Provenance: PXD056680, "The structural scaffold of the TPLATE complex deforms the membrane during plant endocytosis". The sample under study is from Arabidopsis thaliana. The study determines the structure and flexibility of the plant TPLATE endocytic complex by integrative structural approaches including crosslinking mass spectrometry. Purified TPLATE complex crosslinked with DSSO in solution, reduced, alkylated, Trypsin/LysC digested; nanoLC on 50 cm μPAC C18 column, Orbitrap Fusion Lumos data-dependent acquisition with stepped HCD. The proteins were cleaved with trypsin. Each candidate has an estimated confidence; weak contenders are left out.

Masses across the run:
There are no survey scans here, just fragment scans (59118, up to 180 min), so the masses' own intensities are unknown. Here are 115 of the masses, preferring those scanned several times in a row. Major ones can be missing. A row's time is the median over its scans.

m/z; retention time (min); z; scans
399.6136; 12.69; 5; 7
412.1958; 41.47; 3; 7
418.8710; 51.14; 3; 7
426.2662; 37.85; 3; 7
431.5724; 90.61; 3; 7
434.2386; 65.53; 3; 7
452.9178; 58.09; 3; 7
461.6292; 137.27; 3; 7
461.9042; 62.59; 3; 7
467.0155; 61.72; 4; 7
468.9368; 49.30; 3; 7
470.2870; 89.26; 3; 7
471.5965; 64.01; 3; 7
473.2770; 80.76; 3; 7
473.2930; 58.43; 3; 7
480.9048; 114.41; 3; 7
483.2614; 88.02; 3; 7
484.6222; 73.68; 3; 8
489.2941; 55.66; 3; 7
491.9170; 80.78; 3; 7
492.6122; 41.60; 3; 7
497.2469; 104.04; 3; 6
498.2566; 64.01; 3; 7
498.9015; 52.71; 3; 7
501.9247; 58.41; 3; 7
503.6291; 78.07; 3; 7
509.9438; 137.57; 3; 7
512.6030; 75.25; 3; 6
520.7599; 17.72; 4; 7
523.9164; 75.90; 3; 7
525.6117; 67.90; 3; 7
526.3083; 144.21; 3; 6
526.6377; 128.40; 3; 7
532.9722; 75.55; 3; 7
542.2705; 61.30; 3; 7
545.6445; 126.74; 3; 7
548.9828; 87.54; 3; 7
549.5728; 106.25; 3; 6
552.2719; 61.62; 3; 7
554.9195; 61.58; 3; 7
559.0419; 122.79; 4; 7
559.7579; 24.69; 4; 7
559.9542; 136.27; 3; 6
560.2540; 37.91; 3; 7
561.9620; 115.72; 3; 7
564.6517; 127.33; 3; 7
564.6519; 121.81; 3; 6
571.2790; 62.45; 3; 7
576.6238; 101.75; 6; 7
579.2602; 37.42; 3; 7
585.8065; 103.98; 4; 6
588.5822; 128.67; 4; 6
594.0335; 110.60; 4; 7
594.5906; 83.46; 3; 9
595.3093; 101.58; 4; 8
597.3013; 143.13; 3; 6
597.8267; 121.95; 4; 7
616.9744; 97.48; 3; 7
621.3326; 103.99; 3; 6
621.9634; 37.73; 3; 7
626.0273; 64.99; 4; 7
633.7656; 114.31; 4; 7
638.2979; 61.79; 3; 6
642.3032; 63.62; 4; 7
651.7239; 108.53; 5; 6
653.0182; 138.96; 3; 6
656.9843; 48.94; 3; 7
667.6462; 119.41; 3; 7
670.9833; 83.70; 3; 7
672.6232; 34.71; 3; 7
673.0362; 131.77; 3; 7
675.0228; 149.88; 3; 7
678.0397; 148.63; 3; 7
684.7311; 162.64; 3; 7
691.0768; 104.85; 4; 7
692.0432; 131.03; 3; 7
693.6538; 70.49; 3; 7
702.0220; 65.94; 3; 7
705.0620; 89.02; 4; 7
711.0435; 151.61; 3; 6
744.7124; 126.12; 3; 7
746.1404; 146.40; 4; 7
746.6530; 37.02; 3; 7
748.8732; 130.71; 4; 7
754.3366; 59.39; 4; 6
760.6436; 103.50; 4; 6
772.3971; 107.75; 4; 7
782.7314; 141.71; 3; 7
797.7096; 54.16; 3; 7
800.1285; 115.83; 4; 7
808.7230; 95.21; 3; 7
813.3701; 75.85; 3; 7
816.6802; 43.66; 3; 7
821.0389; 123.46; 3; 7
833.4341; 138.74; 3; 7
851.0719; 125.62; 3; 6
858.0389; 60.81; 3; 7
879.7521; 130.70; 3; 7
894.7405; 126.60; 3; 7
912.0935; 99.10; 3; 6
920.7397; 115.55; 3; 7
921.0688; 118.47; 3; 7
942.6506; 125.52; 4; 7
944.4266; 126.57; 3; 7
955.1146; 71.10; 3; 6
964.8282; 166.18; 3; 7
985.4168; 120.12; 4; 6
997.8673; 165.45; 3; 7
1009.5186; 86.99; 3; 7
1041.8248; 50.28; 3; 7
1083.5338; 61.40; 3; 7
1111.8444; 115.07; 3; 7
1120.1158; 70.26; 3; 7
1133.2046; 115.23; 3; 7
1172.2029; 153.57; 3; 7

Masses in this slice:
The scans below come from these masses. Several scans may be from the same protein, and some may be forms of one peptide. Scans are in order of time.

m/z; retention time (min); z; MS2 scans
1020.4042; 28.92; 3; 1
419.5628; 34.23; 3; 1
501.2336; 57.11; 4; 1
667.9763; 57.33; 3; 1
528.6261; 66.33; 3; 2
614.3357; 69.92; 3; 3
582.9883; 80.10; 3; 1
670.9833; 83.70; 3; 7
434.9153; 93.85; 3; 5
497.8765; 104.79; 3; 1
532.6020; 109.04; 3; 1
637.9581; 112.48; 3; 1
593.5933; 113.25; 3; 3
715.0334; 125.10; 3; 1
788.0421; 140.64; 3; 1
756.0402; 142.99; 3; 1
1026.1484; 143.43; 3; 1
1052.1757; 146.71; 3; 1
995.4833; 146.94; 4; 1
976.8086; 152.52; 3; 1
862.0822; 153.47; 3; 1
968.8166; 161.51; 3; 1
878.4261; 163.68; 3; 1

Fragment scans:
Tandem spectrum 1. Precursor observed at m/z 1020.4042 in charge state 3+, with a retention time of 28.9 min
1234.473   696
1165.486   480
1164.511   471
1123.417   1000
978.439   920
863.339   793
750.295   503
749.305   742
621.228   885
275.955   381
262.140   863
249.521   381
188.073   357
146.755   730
Peptide call: KEC[Carbamidomethyl]FEAGGVGENGN[Deamidated]GNADQMENGADDEDK via the M+1 peak
Assignment confidence: about even, 45%
Runners-up: KEC[Carbamidomethyl]FEAGGVGEN[Deamidated]GNGNADQMENGADDEDK via the M+1 peak, less likely, 30%; KEC[Carbamidomethyl]FEAGGVGENGNGN[Deamidated]ADQMENGADDEDK via the M+1 peak, less likely, 10%
Protein: Spliceosome-associated protein 130 A (SAP130A, P0DKL4)
Ions assigned under the best match:
262.140  y2
621.228  y5
749.305  y7
863.339  y8
1123.417  y10
978.439  b9
1164.511  b11
1234.473  y11-NH3

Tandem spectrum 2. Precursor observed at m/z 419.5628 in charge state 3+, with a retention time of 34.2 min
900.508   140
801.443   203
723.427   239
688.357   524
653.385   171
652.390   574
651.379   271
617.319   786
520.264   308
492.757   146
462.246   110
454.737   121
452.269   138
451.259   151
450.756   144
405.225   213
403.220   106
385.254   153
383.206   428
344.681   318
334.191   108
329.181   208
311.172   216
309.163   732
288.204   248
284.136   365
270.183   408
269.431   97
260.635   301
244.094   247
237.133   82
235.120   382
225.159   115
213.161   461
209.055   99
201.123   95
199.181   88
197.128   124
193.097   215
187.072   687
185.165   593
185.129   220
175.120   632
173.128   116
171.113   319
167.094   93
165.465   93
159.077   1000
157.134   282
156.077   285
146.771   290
Peptide call: GEGIVIAPHVAGH
Assignment confidence: almost certain, 99%
Protein: Cleavage and polyadenylation specificity factor subunit 2 (CPSF100, Q9LKF9)
Ions assigned:
156.077  y1
284.136  y3
383.206  y4
520.264  y5
260.635  y5(2+)
617.319  y6
309.163  y6(2+)
688.357  y7
344.681  y7(2+)
801.443  y8
900.508  y9
450.756  y9(2+)
187.072  b2
244.094  b3
159.077  a2
157.134  IA-CO internal
171.113  GI internal
185.129  IA internal
185.165  IV-CO internal
213.161  IV internal
235.120  PH internal
270.183  GIV internal
334.191  PHV internal
405.225  APHV internal
462.246  PHVAG internal
451.259  y9(2+) isotope

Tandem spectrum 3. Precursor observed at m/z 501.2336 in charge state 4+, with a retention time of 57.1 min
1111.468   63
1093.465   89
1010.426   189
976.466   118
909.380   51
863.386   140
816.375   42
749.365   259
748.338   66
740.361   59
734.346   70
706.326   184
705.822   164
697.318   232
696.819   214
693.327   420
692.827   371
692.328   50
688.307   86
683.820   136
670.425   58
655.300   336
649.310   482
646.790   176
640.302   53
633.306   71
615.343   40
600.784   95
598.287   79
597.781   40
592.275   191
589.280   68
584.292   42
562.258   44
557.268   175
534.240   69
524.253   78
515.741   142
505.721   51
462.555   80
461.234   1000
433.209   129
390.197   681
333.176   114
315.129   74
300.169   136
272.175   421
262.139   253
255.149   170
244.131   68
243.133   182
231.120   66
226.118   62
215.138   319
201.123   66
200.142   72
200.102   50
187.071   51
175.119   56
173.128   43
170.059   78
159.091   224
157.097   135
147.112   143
Peptide call: WLTASHHVDFDTMAGADK
Assignment confidence: almost certain, 99%
Protein: Spliceosome-associated protein 130 A (SAP130A, P0DKL4)
Ions assigned:
147.112  y1
262.139  y2
333.176  y3
390.197  y4
461.234  y5
231.120  y5(2+)
592.275  y6
693.327  y7
300.169  b2
524.253  b9(2+)
597.781  b10(2+)
655.300  b11(2+)
705.822  b12(2+)
244.131  y2-H2O
696.819  b12-H2O(2+)
272.175  a2
187.071  AD internal
200.102  AGA internal
215.138  LT internal
315.129  AGAD internal
159.091  W immonium
697.318  b12-H2O(2+) isotope
706.326  b12(2+) isotope

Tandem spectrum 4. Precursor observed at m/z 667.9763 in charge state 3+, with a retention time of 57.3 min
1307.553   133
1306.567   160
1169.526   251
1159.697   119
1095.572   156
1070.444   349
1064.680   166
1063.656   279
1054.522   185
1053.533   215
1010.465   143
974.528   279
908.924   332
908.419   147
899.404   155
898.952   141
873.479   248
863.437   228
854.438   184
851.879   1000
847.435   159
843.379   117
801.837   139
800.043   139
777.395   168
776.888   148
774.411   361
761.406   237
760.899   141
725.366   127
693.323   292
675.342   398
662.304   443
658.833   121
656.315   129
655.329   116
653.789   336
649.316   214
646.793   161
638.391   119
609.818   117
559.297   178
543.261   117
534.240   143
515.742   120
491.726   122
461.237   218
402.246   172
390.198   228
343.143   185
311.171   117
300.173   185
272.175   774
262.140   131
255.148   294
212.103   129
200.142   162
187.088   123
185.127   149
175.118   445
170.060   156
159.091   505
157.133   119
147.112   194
Same neutral mass as scan 3, in a different charge state and at about the same time. Recurring here: scan 3's b2, y1, y2, y4, y5 and y7.
Peptide call: WLTASHHVDFDTMAGADK
Assignment confidence: almost certain, 99%
Protein: Spliceosome-associated protein 130 A (SAP130A, P0DKL4)
Ions assigned:
147.112  y1
262.140  y2
390.198  y4
461.237  y5
693.323  y7
1070.444  y10
1169.526  y11
1306.567  y12
653.789  y12(2+)
851.879  y16(2+)
908.419  y17(2+)
300.173  b2
187.088  y4-NH3(2+)
899.404  y17-H2O(2+)
272.175  a2
662.304  prec-NH3(3+)
159.091  W immonium

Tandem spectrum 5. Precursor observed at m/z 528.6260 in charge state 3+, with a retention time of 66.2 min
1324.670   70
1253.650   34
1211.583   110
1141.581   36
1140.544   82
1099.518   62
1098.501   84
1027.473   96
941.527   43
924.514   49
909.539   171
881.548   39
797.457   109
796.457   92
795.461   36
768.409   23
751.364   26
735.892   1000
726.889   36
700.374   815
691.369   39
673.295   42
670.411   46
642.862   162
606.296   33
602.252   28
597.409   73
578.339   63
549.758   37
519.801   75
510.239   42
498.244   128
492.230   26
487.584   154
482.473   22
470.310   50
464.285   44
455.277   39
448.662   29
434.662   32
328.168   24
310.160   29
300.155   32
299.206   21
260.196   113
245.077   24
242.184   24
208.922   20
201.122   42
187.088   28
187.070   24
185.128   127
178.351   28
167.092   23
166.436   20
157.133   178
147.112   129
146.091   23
Peptide call: IADELDRTPAEILK
Assignment confidence: almost certain, 99%
Protein: Spliceosome-associated protein 130 A (SAP130A, P0DKL4)
Ions assigned:
147.112  y1
260.196  y2
670.411  y6
464.285  y8(2+)
578.339  y10(2+)
642.862  y11(2+)
700.374  y12(2+)
735.892  y13(2+)
185.128  b2
300.155  b3
1211.583  b11
606.296  b11(2+)
1324.670  b12
242.184  y2-H2O
455.277  y8-H2O(2+)
691.369  y12-H2O(2+)
726.889  y13-H2O(2+)
157.133  a2
187.070  AD internal
245.077  DE internal

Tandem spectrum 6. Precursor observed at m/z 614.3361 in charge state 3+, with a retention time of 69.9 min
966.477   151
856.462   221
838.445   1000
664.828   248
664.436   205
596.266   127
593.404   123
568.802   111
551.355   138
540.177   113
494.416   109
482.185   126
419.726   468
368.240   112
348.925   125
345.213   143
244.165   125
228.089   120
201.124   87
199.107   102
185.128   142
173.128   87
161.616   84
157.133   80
Peptide call: unknown

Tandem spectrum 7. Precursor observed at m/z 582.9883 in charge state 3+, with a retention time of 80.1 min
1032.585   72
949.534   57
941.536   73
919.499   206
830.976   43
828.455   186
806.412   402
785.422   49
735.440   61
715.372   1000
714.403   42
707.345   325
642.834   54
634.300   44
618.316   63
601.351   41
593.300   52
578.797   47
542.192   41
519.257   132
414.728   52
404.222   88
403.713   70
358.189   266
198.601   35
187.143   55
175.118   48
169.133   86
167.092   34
Peptide call: HLEVGGNVLLPVDTAGR
Assignment confidence: almost certain, 99%
Protein: Cleavage and polyadenylation specificity factor subunit 2 (CPSF100, Q9LKF9)
Ions assigned:
175.118  y1
404.222  y4
519.257  y5
618.316  y6
715.372  y7
358.189  y7(2+)
828.455  y8
414.728  y8(2+)
941.536  y9
593.300  b6
707.345  b7
806.412  b8
403.713  b8(2+)
919.499  b9
1032.585  b10

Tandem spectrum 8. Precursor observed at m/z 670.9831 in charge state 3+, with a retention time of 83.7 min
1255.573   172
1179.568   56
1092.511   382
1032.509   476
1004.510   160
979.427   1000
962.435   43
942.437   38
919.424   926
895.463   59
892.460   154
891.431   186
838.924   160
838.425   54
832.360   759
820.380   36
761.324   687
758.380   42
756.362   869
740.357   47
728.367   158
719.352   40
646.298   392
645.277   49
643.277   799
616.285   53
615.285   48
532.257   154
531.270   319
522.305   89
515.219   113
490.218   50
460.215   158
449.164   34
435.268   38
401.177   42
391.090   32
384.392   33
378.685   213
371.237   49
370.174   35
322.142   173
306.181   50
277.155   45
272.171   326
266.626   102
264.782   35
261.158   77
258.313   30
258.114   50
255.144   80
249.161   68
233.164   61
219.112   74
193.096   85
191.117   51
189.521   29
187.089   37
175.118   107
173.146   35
Peptide call: RDENQLYIFADDC[Carbamidomethyl]VPR
Assignment confidence: almost certain, 99%
Protein: Spliceosome-associated protein 130 A (SAP130A, P0DKL4)
Ions assigned:
175.118  y1
272.171  y2
371.237  y3
531.270  y4
646.298  y5
761.324  y6
832.360  y7
979.427  y8
490.218  y8(2+)
1092.511  y9
1255.573  y10
401.177  b3
515.219  b4
258.114  b4(2+)
643.277  b5
322.142  b5(2+)
756.362  b6
378.685  b6(2+)
919.424  b7
460.215  b7(2+)
1032.509  b8
1179.568  b9
255.144  y2-NH3
370.174  b6-NH3(2+)
615.285  a5
728.367  a6
891.431  a7
1004.510  a8
191.117  FA-CO internal
219.112  FA internal
233.164  IF-CO internal
249.161  LY-CO internal
261.158  IF internal
277.155  LY internal
391.090  DDC[Carbamidomethyl] internal
449.164  FADD internal

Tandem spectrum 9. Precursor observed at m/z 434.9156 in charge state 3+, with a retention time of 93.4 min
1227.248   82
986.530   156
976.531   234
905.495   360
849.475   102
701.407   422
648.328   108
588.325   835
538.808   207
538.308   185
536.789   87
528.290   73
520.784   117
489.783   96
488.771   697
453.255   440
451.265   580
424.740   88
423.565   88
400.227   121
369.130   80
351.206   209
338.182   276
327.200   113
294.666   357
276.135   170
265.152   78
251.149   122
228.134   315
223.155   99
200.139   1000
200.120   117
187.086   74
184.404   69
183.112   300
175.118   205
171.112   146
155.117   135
Peptide call: NLVAGFIHIYR
Assignment confidence: almost certain, 99%
Protein: Spliceosome-associated protein 130 A (SAP130A, P0DKL4)
Ions assigned:
175.118  y1
338.182  y2
451.265  y3
588.325  y4
294.666  y4(2+)
701.407  y5
351.206  y5(2+)
424.740  y6(2+)
905.495  y7
453.255  y7(2+)
976.531  y8
488.771  y8(2+)
538.308  y9(2+)
228.134  b2
327.200  b3
200.139  a2
171.112  VA internal
223.155  IH-CO internal
251.149  IH internal
276.135  AGF internal
538.808  y9(2+) isotope

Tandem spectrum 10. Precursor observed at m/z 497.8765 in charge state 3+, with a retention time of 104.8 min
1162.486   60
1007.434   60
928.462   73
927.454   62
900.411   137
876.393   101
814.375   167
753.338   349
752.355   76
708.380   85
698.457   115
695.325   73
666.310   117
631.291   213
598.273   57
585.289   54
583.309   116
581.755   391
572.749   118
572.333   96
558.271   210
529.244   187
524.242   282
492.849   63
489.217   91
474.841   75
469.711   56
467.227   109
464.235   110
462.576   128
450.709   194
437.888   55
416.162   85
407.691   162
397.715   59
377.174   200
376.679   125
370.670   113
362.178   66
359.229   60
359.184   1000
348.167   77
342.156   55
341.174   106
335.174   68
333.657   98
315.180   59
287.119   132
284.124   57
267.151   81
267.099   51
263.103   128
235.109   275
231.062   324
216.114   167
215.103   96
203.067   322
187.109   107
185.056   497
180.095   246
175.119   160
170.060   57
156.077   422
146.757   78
Peptide call: DDVDFFSHLEMH
Assignment confidence: almost certain, 99%
Protein: Spliceosome-associated protein 130 A (SAP130A, P0DKL4)
Ions assigned:
156.077  y1
287.119  y2
416.162  y3
529.244  y4
666.310  y5
333.657  y5(2+)
753.338  y6
377.174  y6(2+)
900.411  y7
450.709  y7(2+)
524.242  y8(2+)
581.755  y9(2+)
631.291  y10(2+)
231.062  b2
572.749  y9-H2O(2+)
203.067  a2
467.227  SHLE internal

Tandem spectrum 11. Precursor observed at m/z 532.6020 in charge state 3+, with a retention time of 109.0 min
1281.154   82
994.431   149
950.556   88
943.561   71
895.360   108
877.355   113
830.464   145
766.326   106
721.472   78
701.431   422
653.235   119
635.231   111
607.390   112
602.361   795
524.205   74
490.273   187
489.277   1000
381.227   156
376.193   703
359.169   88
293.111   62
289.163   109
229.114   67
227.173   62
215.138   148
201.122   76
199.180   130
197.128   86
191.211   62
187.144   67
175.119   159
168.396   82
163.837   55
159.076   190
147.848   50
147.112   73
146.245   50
Peptide call: SASDYELEVLLSNR
Assignment confidence: almost certain, 99%
Protein: hypothetical protein (At5g53310, A0A178UGH0)
Ions assigned:
175.119  y1
289.163  y2
376.193  y3
489.277  y4
602.361  y5
701.431  y6
830.464  y7
943.561  y8
159.076  b2
524.205  b5
653.235  b6
766.326  b7
895.360  b8
994.431  b9
359.169  y3-NH3
635.231  b6-H2O
877.355  b8-H2O
199.180  LL-CO internal
201.122  LS internal
227.173  LL internal
293.111  YE internal

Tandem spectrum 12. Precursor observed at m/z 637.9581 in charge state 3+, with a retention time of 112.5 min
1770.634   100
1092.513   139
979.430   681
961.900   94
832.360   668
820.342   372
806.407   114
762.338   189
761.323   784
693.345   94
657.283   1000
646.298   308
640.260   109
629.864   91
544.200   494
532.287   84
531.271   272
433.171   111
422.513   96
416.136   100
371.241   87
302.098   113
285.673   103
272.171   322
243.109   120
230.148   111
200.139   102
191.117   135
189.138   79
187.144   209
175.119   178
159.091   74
Against scan 8, this peptide measures about 99.08 Da lighter. Recurring here: scan 8's y2, y3, y4, y5, y6, y7, y8 and y9. Shifted by that mass: that scan's b3 to 302.098 (b2 here), b5 to 544.200 (b4 here), b6 to 657.283 (b5 here), b7 to 820.342 (b6 here).
Peptide call: [Carbamidomethyl]-DENQLYIFADDC[Carbamidomethyl]VPR
Assignment confidence: about even, 60%
Runners-up: DE[Carbamidomethyl]NQLYIFADDC[Carbamidomethyl]VPR, less likely, 10%; D[Carbamidomethyl]ENQLYIFADDC[Carbamidomethyl]VPR, less likely, 5%
Protein: Spliceosome-associated protein 130 A (SAP130A, P0DKL4), if the peptide is right
Ions assigned under the best match:
175.119  y1
272.171  y2
371.241  y3
531.271  y4
646.298  y5
761.323  y6
832.360  y7
979.430  y8
1092.513  y9
302.098  b2
544.200  b4
657.283  b5
820.342  b6
640.260  b5-NH3
243.109  NQ internal

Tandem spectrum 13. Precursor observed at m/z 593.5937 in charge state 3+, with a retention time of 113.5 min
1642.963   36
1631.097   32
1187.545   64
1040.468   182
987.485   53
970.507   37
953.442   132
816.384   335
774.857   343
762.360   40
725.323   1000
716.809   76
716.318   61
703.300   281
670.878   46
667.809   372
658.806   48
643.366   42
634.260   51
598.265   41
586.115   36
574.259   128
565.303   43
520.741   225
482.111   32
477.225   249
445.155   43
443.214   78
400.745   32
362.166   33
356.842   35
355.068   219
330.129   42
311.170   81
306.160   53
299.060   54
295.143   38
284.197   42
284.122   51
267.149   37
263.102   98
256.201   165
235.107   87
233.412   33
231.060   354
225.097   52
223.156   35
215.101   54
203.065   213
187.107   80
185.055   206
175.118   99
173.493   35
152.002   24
Compared with scan 10, the neutral mass is about 287.15 Da heavier. The peaks in common include scan 10's b2. Moved by the same mass, divided by the ion's charge: that scan's y2 to 574.259 (y4 here), y3 to 703.300 (y5 here), y4 to 816.384 (y6 here), y5 to 953.442 (y7 here), y5(2+) to 477.225 (y7(2+) here).
Peptide call: DDVDFFSHLEMHMR
Assignment confidence: almost certain, 99%
Protein: Spliceosome-associated protein 130 A (SAP130A, P0DKL4)
Ions assigned:
175.118  y1
306.160  y2
443.214  y3
574.259  y4
703.300  y5
816.384  y6
953.442  y7
477.225  y7(2+)
1040.468  y8
520.741  y8(2+)
1187.545  y9
667.809  y10(2+)
725.323  y11(2+)
774.857  y12(2+)
231.060  b2
330.129  b3
445.155  b4
658.806  y10-H2O(2+)
716.318  y11-H2O(2+)
716.809  y11-NH3(2+)
203.065  a2
187.107  DV-CO internal
215.101  DV internal
225.097  SH internal
235.107  FS internal
263.102  DF internal
267.149  FF-CO internal
295.143  FF internal

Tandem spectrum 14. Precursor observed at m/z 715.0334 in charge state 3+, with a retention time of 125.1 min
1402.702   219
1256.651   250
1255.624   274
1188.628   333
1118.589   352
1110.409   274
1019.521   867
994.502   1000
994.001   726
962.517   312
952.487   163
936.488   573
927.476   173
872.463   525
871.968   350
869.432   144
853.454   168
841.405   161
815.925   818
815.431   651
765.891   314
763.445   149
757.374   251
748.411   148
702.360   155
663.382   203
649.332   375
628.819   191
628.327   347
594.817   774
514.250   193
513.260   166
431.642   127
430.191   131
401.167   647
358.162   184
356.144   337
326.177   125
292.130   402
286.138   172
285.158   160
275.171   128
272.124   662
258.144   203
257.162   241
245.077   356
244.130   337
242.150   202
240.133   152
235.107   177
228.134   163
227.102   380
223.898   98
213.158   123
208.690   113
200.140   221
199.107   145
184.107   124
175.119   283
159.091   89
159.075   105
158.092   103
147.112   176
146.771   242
Peptide call: [Carbamidomethyl]-VDEIVQFHVGDVVTC[Carbamidomethyl]LQK
Assignment confidence: more likely than not, 75%
Protein: Spliceosome-associated protein 130 A (SAP130A, P0DKL4), if the peptide is right
Ions assigned:
147.112  y1
275.171  y2
649.332  y5
748.411  y6
1019.521  y9
1118.589  y10
628.327  y11(2+)
1402.702  y12
765.891  y13(2+)
815.431  y14(2+)
871.968  y15(2+)
936.488  y16(2+)
994.001  y17(2+)
272.124  b2
401.167  b3
514.250  b4
513.260  b8(2+)
257.162  y2-H2O
258.144  y2-NH3
757.374  y13-NH3(2+)
927.476  y16-H2O(2+)
244.130  a2
200.140  VQ-CO internal
213.158  IV internal
228.134  VQ internal
242.150  LQ internal
245.077  DE internal
358.162  DEI internal
872.463  y15(2+) isotope
994.502  y17(2+) isotope

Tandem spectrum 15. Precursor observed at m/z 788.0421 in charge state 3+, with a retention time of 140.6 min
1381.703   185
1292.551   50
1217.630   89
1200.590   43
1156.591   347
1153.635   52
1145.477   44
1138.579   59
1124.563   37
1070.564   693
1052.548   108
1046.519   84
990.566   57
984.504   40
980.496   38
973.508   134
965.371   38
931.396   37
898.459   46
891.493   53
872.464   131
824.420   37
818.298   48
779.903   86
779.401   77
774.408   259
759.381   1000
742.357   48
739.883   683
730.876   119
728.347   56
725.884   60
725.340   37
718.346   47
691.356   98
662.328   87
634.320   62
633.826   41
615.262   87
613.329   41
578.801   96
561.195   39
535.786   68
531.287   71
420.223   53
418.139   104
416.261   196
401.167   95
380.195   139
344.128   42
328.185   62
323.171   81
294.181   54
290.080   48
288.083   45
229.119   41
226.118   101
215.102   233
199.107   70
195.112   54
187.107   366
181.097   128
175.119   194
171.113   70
Peptide call: DVIDGDLC[Carbamidomethyl]EQFPTLPMDLQR
Assignment confidence: almost certain, 99%
Protein: Spliceosome-associated protein 130 A (SAP130A, P0DKL4)
Ions assigned:
175.119  y1
416.261  y3
531.287  y4
662.328  y5
759.381  y6
380.195  y6(2+)
872.464  y7
973.508  y8
1070.564  y9
535.786  y9(2+)
1217.630  y10
215.102  b2
328.185  b3
615.262  b6
728.347  b7
1145.477  b10
1292.551  b11
742.357  y6-NH3
1052.548  y9-H2O
187.107  a2
171.113  PT-CO internal
181.097  PT-H2O internal
199.107  PT internal
229.119  ID internal
288.083  DGD internal
290.080  C[Carbamidomethyl]E internal
344.128  PMD internal
401.167  IDGD internal
418.139  C[Carbamidomethyl]EQ internal

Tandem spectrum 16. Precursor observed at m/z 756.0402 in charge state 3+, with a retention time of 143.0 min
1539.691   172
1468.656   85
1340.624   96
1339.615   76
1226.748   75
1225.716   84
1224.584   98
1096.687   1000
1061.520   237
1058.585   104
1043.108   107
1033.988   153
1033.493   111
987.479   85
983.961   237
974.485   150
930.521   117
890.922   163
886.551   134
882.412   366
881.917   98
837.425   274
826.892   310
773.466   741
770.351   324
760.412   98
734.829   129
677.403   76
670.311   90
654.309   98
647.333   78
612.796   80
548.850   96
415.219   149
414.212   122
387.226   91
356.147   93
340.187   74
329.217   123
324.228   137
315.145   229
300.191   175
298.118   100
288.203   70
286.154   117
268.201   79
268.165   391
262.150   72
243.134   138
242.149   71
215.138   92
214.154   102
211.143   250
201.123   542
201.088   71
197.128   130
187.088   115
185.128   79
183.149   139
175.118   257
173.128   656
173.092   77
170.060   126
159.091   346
Peptide call: SIVWQIAEDYSHC[Carbamidomethyl]EFLIR
Assignment confidence: almost certain, 99%
Protein: L-arabinokinase (ARA1, O23461)
Ions assigned:
175.118  y1
288.203  y2
677.403  y5
837.425  y6
974.485  y7
1061.520  y8
1224.584  y9
612.796  y9(2+)
1339.615  y10
670.311  y10(2+)
1468.656  y11
734.829  y11(2+)
1539.691  y12
770.351  y12(2+)
826.892  y13(2+)
890.922  y14(2+)
983.961  y15(2+)
1033.493  y16(2+)
201.123  b2
300.191  b3
881.917  y14-H2O(2+)
882.412  y14-NH3(2+)
173.128  a2
173.092  AE-CO internal
185.128  IA internal
201.088  AE internal
214.154  QI-CO internal
242.149  QI internal
286.154  VW internal
315.145  WQ internal
414.212  VWQ internal
159.091  W immonium
1033.988  y16(2+) isotope
1340.624  y10 isotope

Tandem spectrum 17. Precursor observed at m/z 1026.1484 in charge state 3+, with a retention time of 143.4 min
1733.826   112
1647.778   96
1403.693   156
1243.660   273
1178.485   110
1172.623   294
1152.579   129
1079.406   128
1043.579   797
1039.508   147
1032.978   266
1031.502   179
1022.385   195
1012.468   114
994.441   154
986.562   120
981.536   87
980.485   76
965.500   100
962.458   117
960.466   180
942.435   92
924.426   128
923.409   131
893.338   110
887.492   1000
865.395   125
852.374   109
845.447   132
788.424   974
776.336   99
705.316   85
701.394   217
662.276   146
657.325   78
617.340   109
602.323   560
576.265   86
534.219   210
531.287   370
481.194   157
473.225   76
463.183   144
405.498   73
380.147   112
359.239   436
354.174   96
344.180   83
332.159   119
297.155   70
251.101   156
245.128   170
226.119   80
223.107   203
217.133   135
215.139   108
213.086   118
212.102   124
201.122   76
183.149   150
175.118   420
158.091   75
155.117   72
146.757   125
Peptide call: SYETLEFAAPFSSDQC[Carbamidomethyl]AEGVVSVAGDALR
Assignment confidence: almost certain, 99%
Protein: Spliceosome-associated protein 130 A (SAP130A, P0DKL4)
Ions assigned:
175.118  y1
359.239  y3
531.287  y5
602.323  y6
701.394  y7
788.424  y8
887.492  y9
986.562  y10
1043.579  y11
1172.623  y12
1243.660  y13
1403.693  y14
1733.826  y17
1032.978  y20(2+)
251.101  b2
380.147  b3
481.194  b4
1012.468  b9
158.091  y1-NH3
463.183  b4-H2O
576.265  b5-H2O
705.316  b6-H2O
852.374  b7-H2O
923.409  b8-H2O
994.441  b9-H2O
223.107  a2
215.139  TL internal
217.133  PF-CO internal
245.128  PF internal
332.159  PFS internal
344.180  ETL internal
473.225  ETLE internal
534.219  PFSSD internal
662.276  PFSSDQ internal

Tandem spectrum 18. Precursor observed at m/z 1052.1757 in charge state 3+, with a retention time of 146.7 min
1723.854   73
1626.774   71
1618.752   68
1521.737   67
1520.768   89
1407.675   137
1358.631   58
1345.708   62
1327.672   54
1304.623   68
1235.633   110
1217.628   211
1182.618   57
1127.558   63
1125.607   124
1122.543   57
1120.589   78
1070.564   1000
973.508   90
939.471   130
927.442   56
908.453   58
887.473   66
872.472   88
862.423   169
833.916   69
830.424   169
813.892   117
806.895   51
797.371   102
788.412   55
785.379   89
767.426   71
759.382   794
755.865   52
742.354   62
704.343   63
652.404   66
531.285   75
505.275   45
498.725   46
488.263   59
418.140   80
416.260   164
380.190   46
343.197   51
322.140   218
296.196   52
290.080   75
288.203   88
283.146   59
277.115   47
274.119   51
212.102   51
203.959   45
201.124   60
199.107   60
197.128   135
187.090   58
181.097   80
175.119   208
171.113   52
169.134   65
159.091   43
Compared with scan 15, this peptide measures about 792.40 Da heavier. Recurring here: that scan's y3, y4, y6, y6(2+), y7, y8, y9 and y10. Shifted by that mass: scan 15's b3 to 1120.589 (b10 here), b6 to 1407.675 (b13 here), b7 to 1520.768 (b14 here).
Peptide call: SAYFPVKDVIDGDLC[Carbamidomethyl]EQFPTLPMDLQR
Assignment confidence: almost certain, 99%
Protein: Spliceosome-associated protein 130 A (SAP130A, P0DKL4)
Ions assigned:
175.119  y1
416.260  y3
531.285  y4
759.382  y6
380.190  y6(2+)
872.472  y7
973.508  y8
1070.564  y9
1217.628  y10
1345.708  y11
322.140  b3
908.453  b8
1120.589  b10
1235.633  b11
1407.675  b13
704.343  b13(2+)
1520.768  b14
742.354  y6-NH3
1327.672  y11-H2O
169.134  PV-CO internal
171.113  PT-CO internal
181.097  PT-H2O internal
197.128  PV internal
199.107  PT internal
274.119  LC[Carbamidomethyl] internal
290.080  C[Carbamidomethyl]E internal
343.197  VKD internal
418.140  C[Carbamidomethyl]EQ internal
652.404  PVKDVI internal

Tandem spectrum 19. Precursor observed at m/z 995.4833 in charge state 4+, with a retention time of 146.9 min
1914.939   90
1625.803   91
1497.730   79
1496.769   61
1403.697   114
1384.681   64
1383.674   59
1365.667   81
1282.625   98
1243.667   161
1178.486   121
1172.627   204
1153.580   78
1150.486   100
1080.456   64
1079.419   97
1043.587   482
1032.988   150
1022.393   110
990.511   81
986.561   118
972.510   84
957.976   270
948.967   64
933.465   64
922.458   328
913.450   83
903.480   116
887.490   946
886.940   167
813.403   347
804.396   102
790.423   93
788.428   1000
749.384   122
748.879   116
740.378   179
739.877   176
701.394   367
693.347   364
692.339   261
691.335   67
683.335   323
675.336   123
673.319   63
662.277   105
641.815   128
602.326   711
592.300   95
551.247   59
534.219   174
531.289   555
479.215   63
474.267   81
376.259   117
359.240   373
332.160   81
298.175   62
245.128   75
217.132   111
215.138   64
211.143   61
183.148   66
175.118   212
Relative to scan 17, the neutral mass is about 902.48 Da heavier. The peaks in common include scan 17's y8, y9, y10, y11, y12, y13, y14 and y20(2+). Moved by the same mass: scan 17's b2 to 1153.580 (b10 here), b3 to 1282.625 (b11 here), b4 to 1383.674 (b12 here), b9 to 1914.939 (b17 here).
Peptide call: GHFHLTPLSYETLEFAAPFSSDQC[Carbamidomethyl]AEGVVSVAGDALR
Assignment confidence: almost certain, 99%
Protein: Spliceosome-associated protein 130 A (SAP130A, P0DKL4)
Ions assigned:
175.118  y1
359.240  y3
474.267  y4
531.289  y5
602.326  y6
701.394  y7
788.428  y8
887.490  y9
986.561  y10
1043.587  y11
1172.627  y12
1243.667  y13
1403.697  y14
1032.988  y20(2+)
479.215  b4
592.300  b5
693.347  b6
903.480  b8
990.511  b9
1153.580  b10
1282.625  b11
641.815  b11(2+)
1383.674  b12
692.339  b12(2+)
1496.769  b13
748.879  b13(2+)
1625.803  b14
813.403  b14(2+)
886.940  b15(2+)
922.458  b16(2+)
1914.939  b17
957.976  b17(2+)
675.336  b6-H2O
972.510  b9-H2O
1365.667  b12-H2O
683.335  b12-H2O(2+)
739.877  b13-H2O(2+)
804.396  b14-H2O(2+)
913.450  b16-H2O(2+)
948.967  b17-H2O(2+)
183.148  PL-CO internal
211.143  PL internal
215.138  LT internal
217.132  PF-CO internal
245.128  PF internal
298.175  PLS internal
332.160  PFS internal
534.219  PFSSD internal
662.277  PFSSDQ internal
691.335  PLSYET internal
740.378  b13-H2O(2+) isotope
749.384  b13(2+) isotope
1384.681  b12 isotope

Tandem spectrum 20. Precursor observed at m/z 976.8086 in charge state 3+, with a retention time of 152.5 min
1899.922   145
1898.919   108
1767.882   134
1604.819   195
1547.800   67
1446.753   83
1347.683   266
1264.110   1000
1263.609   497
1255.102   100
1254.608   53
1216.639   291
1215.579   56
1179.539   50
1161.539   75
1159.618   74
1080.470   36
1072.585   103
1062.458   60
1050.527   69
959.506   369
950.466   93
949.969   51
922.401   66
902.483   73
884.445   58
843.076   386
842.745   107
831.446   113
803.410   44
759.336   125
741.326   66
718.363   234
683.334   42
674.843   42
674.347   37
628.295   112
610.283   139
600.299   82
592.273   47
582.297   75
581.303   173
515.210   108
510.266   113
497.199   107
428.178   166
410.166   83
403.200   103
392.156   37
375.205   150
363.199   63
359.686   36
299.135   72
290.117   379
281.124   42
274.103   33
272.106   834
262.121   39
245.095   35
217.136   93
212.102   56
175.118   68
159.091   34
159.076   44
Peptide call: ASMIPGGSESIMYGTVMGSIGALHAFTSR
Assignment confidence: almost certain, 99%
Protein: Spliceosome-associated protein 130 A (SAP130A, P0DKL4)
Ions assigned:
175.118  y1
363.199  y3
510.266  y4
581.303  y5
718.363  y6
359.686  y6(2+)
831.446  y7
902.483  y8
959.506  y9
1072.585  y10
1159.618  y11
1216.639  y12
1347.683  y13
674.347  y13(2+)
1446.753  y14
1547.800  y15
1604.819  y16
1767.882  y17
884.445  y17(2+)
1898.919  y18
949.969  y18(2+)
1263.609  y25(2+)
159.076  b2
290.117  b3
403.200  b4
1254.608  y25-H2O(2+)
1255.102  y25-NH3(2+)
272.106  b3-H2O
262.121  a3
375.205  a4
212.102  PGG internal
274.103  GSE internal
299.135  PGGS internal
428.178  PGGSE internal
515.210  PGGSES internal
674.843  y13(2+) isotope
950.466  y18(2+) isotope
1264.110  y25(2+) isotope
1899.922  y18 isotope

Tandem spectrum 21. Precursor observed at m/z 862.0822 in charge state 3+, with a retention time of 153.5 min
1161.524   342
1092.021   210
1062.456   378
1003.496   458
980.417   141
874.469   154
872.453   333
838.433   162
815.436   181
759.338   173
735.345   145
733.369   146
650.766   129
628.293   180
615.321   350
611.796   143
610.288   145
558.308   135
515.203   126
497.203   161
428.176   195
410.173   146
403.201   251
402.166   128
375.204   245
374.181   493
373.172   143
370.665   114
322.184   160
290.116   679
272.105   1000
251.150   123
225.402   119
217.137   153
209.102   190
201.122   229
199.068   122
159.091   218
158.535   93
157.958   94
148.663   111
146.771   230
Compared with scan 20, the neutral mass is about 344.18 Da lighter. The peaks in common include scan 20's b3 and b4. Shifted by that mass: that scan's y6 to 374.181 (y3 here), y8 to 558.308 (y5 here), y9 to 615.321 (y6 here), y11 to 815.436 (y8 here), y12 to 872.453 (y9 here).
Peptide call: ASMIPGGSESIMYGTVMGSIGALHAF
Assignment confidence: highly likely, 90%
Protein: Spliceosome-associated protein 130 A (SAP130A, P0DKL4)
Ions assigned:
374.181  y3
558.308  y5
615.321  y6
815.436  y8
872.453  y9
1003.496  y10
290.116  b3
403.201  b4
1161.524  b12
272.105  b3-H2O
375.204  a4
201.122  SI internal
209.102  HA internal
251.150  LH internal
322.184  ALH internal
428.176  PGGSE internal

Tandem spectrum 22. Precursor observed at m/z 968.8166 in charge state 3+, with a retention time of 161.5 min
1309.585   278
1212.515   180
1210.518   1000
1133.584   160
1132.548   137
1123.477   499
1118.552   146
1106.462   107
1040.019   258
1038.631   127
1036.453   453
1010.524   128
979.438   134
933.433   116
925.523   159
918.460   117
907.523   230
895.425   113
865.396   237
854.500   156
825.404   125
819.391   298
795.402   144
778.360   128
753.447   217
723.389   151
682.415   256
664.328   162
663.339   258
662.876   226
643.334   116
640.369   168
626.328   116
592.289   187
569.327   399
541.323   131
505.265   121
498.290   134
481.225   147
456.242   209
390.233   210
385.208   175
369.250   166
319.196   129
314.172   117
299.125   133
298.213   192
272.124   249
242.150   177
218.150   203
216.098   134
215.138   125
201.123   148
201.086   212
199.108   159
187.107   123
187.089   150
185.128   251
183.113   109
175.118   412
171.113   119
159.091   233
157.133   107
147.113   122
Peptide call: LALAEALATALSQAAEAVSSGNSDASDATAK
Assignment confidence: almost certain, 99%
Protein: Putative RNA polymerase II subunit B1 CTD phosphatase RPAP2 homolog (At5g26760, F4K1B1)
Ions assigned:
147.113  y1
218.150  y2
319.196  y3
390.233  y4
505.265  y5
592.289  y6
663.339  y7
778.360  y8
865.396  y9
979.438  y10
1036.453  y11
1123.477  y12
1210.518  y13
1309.585  y14
185.128  b2
298.213  b3
369.250  b4
498.290  b5
569.327  b6
682.415  b7
753.447  b8
854.500  b9
925.523  b10
1038.631  b11
201.123  y2-NH3
187.107  y4-NH3(2+)
1106.462  y12-NH3
907.523  b10-H2O
157.133  a2
171.113  AV internal
201.086  AE internal
216.098  SQ internal
272.124  AEA internal
314.172  LAE internal
385.208  ALAE internal

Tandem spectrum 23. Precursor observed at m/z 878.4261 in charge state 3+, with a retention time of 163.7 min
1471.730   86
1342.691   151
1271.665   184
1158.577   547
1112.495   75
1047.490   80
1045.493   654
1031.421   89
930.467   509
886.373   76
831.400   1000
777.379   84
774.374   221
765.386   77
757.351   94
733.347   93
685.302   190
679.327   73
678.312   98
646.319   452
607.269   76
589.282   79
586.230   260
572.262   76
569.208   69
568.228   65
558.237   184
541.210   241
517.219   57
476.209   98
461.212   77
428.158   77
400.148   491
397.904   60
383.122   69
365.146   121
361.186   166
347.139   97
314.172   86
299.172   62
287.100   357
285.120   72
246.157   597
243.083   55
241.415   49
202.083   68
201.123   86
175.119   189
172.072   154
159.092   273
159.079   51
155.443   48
Peptide call: [Acetyl]-AGNDWVNSYLEAILDVGQGLDDAR
Assignment confidence: highly likely, 90%
Protein: Sucrose-phosphate synthase 1 (SPS1, Q94BT0)
Ions assigned:
175.119  y1
246.157  y2
361.186  y3
476.209  y4
646.319  y6
774.374  y7
831.400  y8
930.467  y9
1045.493  y10
1158.577  y11
1271.665  y12
1342.691  y13
1471.730  y14
285.120  b3
400.148  b4
586.230  b5
685.302  b6
886.373  b8
572.262  y5-NH3
757.351  y7-NH3
383.122  b4-NH3
569.208  b5-NH3
1031.421  b9-H2O
558.237  a5
172.072  GN internal
202.083  NS internal
287.100  GND internal
299.172  QGL internal
314.172  LEA internal
347.139  NSY-H2O internal
365.146  NSY internal
159.092  W immonium

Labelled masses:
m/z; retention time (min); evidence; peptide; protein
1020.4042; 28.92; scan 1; KEC[Carbamidomethyl]FEAGGVGENGN[Deamidated]GNADQMENGADDEDK via the M+1 peak (uncertain); SAP130A
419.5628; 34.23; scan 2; GEGIVIAPHVAGH; CPSF100
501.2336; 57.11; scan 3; WLTASHHVDFDTMAGADK; SAP130A
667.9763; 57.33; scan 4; WLTASHHVDFDTMAGADK; SAP130A
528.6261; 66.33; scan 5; IADELDRTPAEILK; SAP130A
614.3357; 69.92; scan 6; not assigned; -
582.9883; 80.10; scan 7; HLEVGGNVLLPVDTAGR; CPSF100
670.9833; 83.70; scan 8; RDENQLYIFADDC[Carbamidomethyl]VPR; SAP130A
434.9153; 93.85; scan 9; NLVAGFIHIYR; SAP130A
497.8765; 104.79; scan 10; DDVDFFSHLEMH; SAP130A
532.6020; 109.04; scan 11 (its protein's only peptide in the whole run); SASDYELEVLLSNR; hypothetical protein (A0A178UGH0) (rests on one peptide)
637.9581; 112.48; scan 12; [Carbamidomethyl]-DENQLYIFADDC[Carbamidomethyl]VPR (uncertain); SAP130A, if the peptide is right
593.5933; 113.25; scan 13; DDVDFFSHLEMHMR; SAP130A
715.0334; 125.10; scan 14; [Carbamidomethyl]-VDEIVQFHVGDVVTC[Carbamidomethyl]LQK (uncertain); SAP130A, if the peptide is right
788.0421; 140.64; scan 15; DVIDGDLC[Carbamidomethyl]EQFPTLPMDLQR; SAP130A
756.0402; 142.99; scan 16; SIVWQIAEDYSHC[Carbamidomethyl]EFLIR; ARA1
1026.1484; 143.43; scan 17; SYETLEFAAPFSSDQC[Carbamidomethyl]AEGVVSVAGDALR; SAP130A
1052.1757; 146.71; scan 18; SAYFPVKDVIDGDLC[Carbamidomethyl]EQFPTLPMDLQR; SAP130A
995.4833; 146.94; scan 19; GHFHLTPLSYETLEFAAPFSSDQC[Carbamidomethyl]AEGVVSVAGDALR; SAP130A
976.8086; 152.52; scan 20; ASMIPGGSESIMYGTVMGSIGALHAFTSR; SAP130A
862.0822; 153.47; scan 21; ASMIPGGSESIMYGTVMGSIGALHAF; SAP130A
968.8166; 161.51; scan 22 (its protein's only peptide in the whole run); LALAEALATALSQAAEAVSSGNSDASDATAK; At5g26760 (rests on one peptide)
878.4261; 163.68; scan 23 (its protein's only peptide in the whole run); [Acetyl]-AGNDWVNSYLEAILDVGQGLDDAR; SPS1 (rests on one peptide)

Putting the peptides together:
- Scans 1, 3, 4, 5, 8, 9, 10, 13, 15, 17, 18, 19, 20 and 21: 13 peptides of Spliceosome-associated protein 130 A (SAP130A, P0DKL4). These scans cover residues 722-758, 812-840, 917-927, 1014-1047, 1105-1147, 1163-1189 and 1191-1204 of its 1214 residues. Scans 12 and 14 may belong here too.
- Scans 2 and 7: 2 peptides of Cleavage and polyadenylation specificity factor subunit 2 (CPSF100, Q9LKF9). These scans cover residues 141-153 and 226-242 of its 739 residues.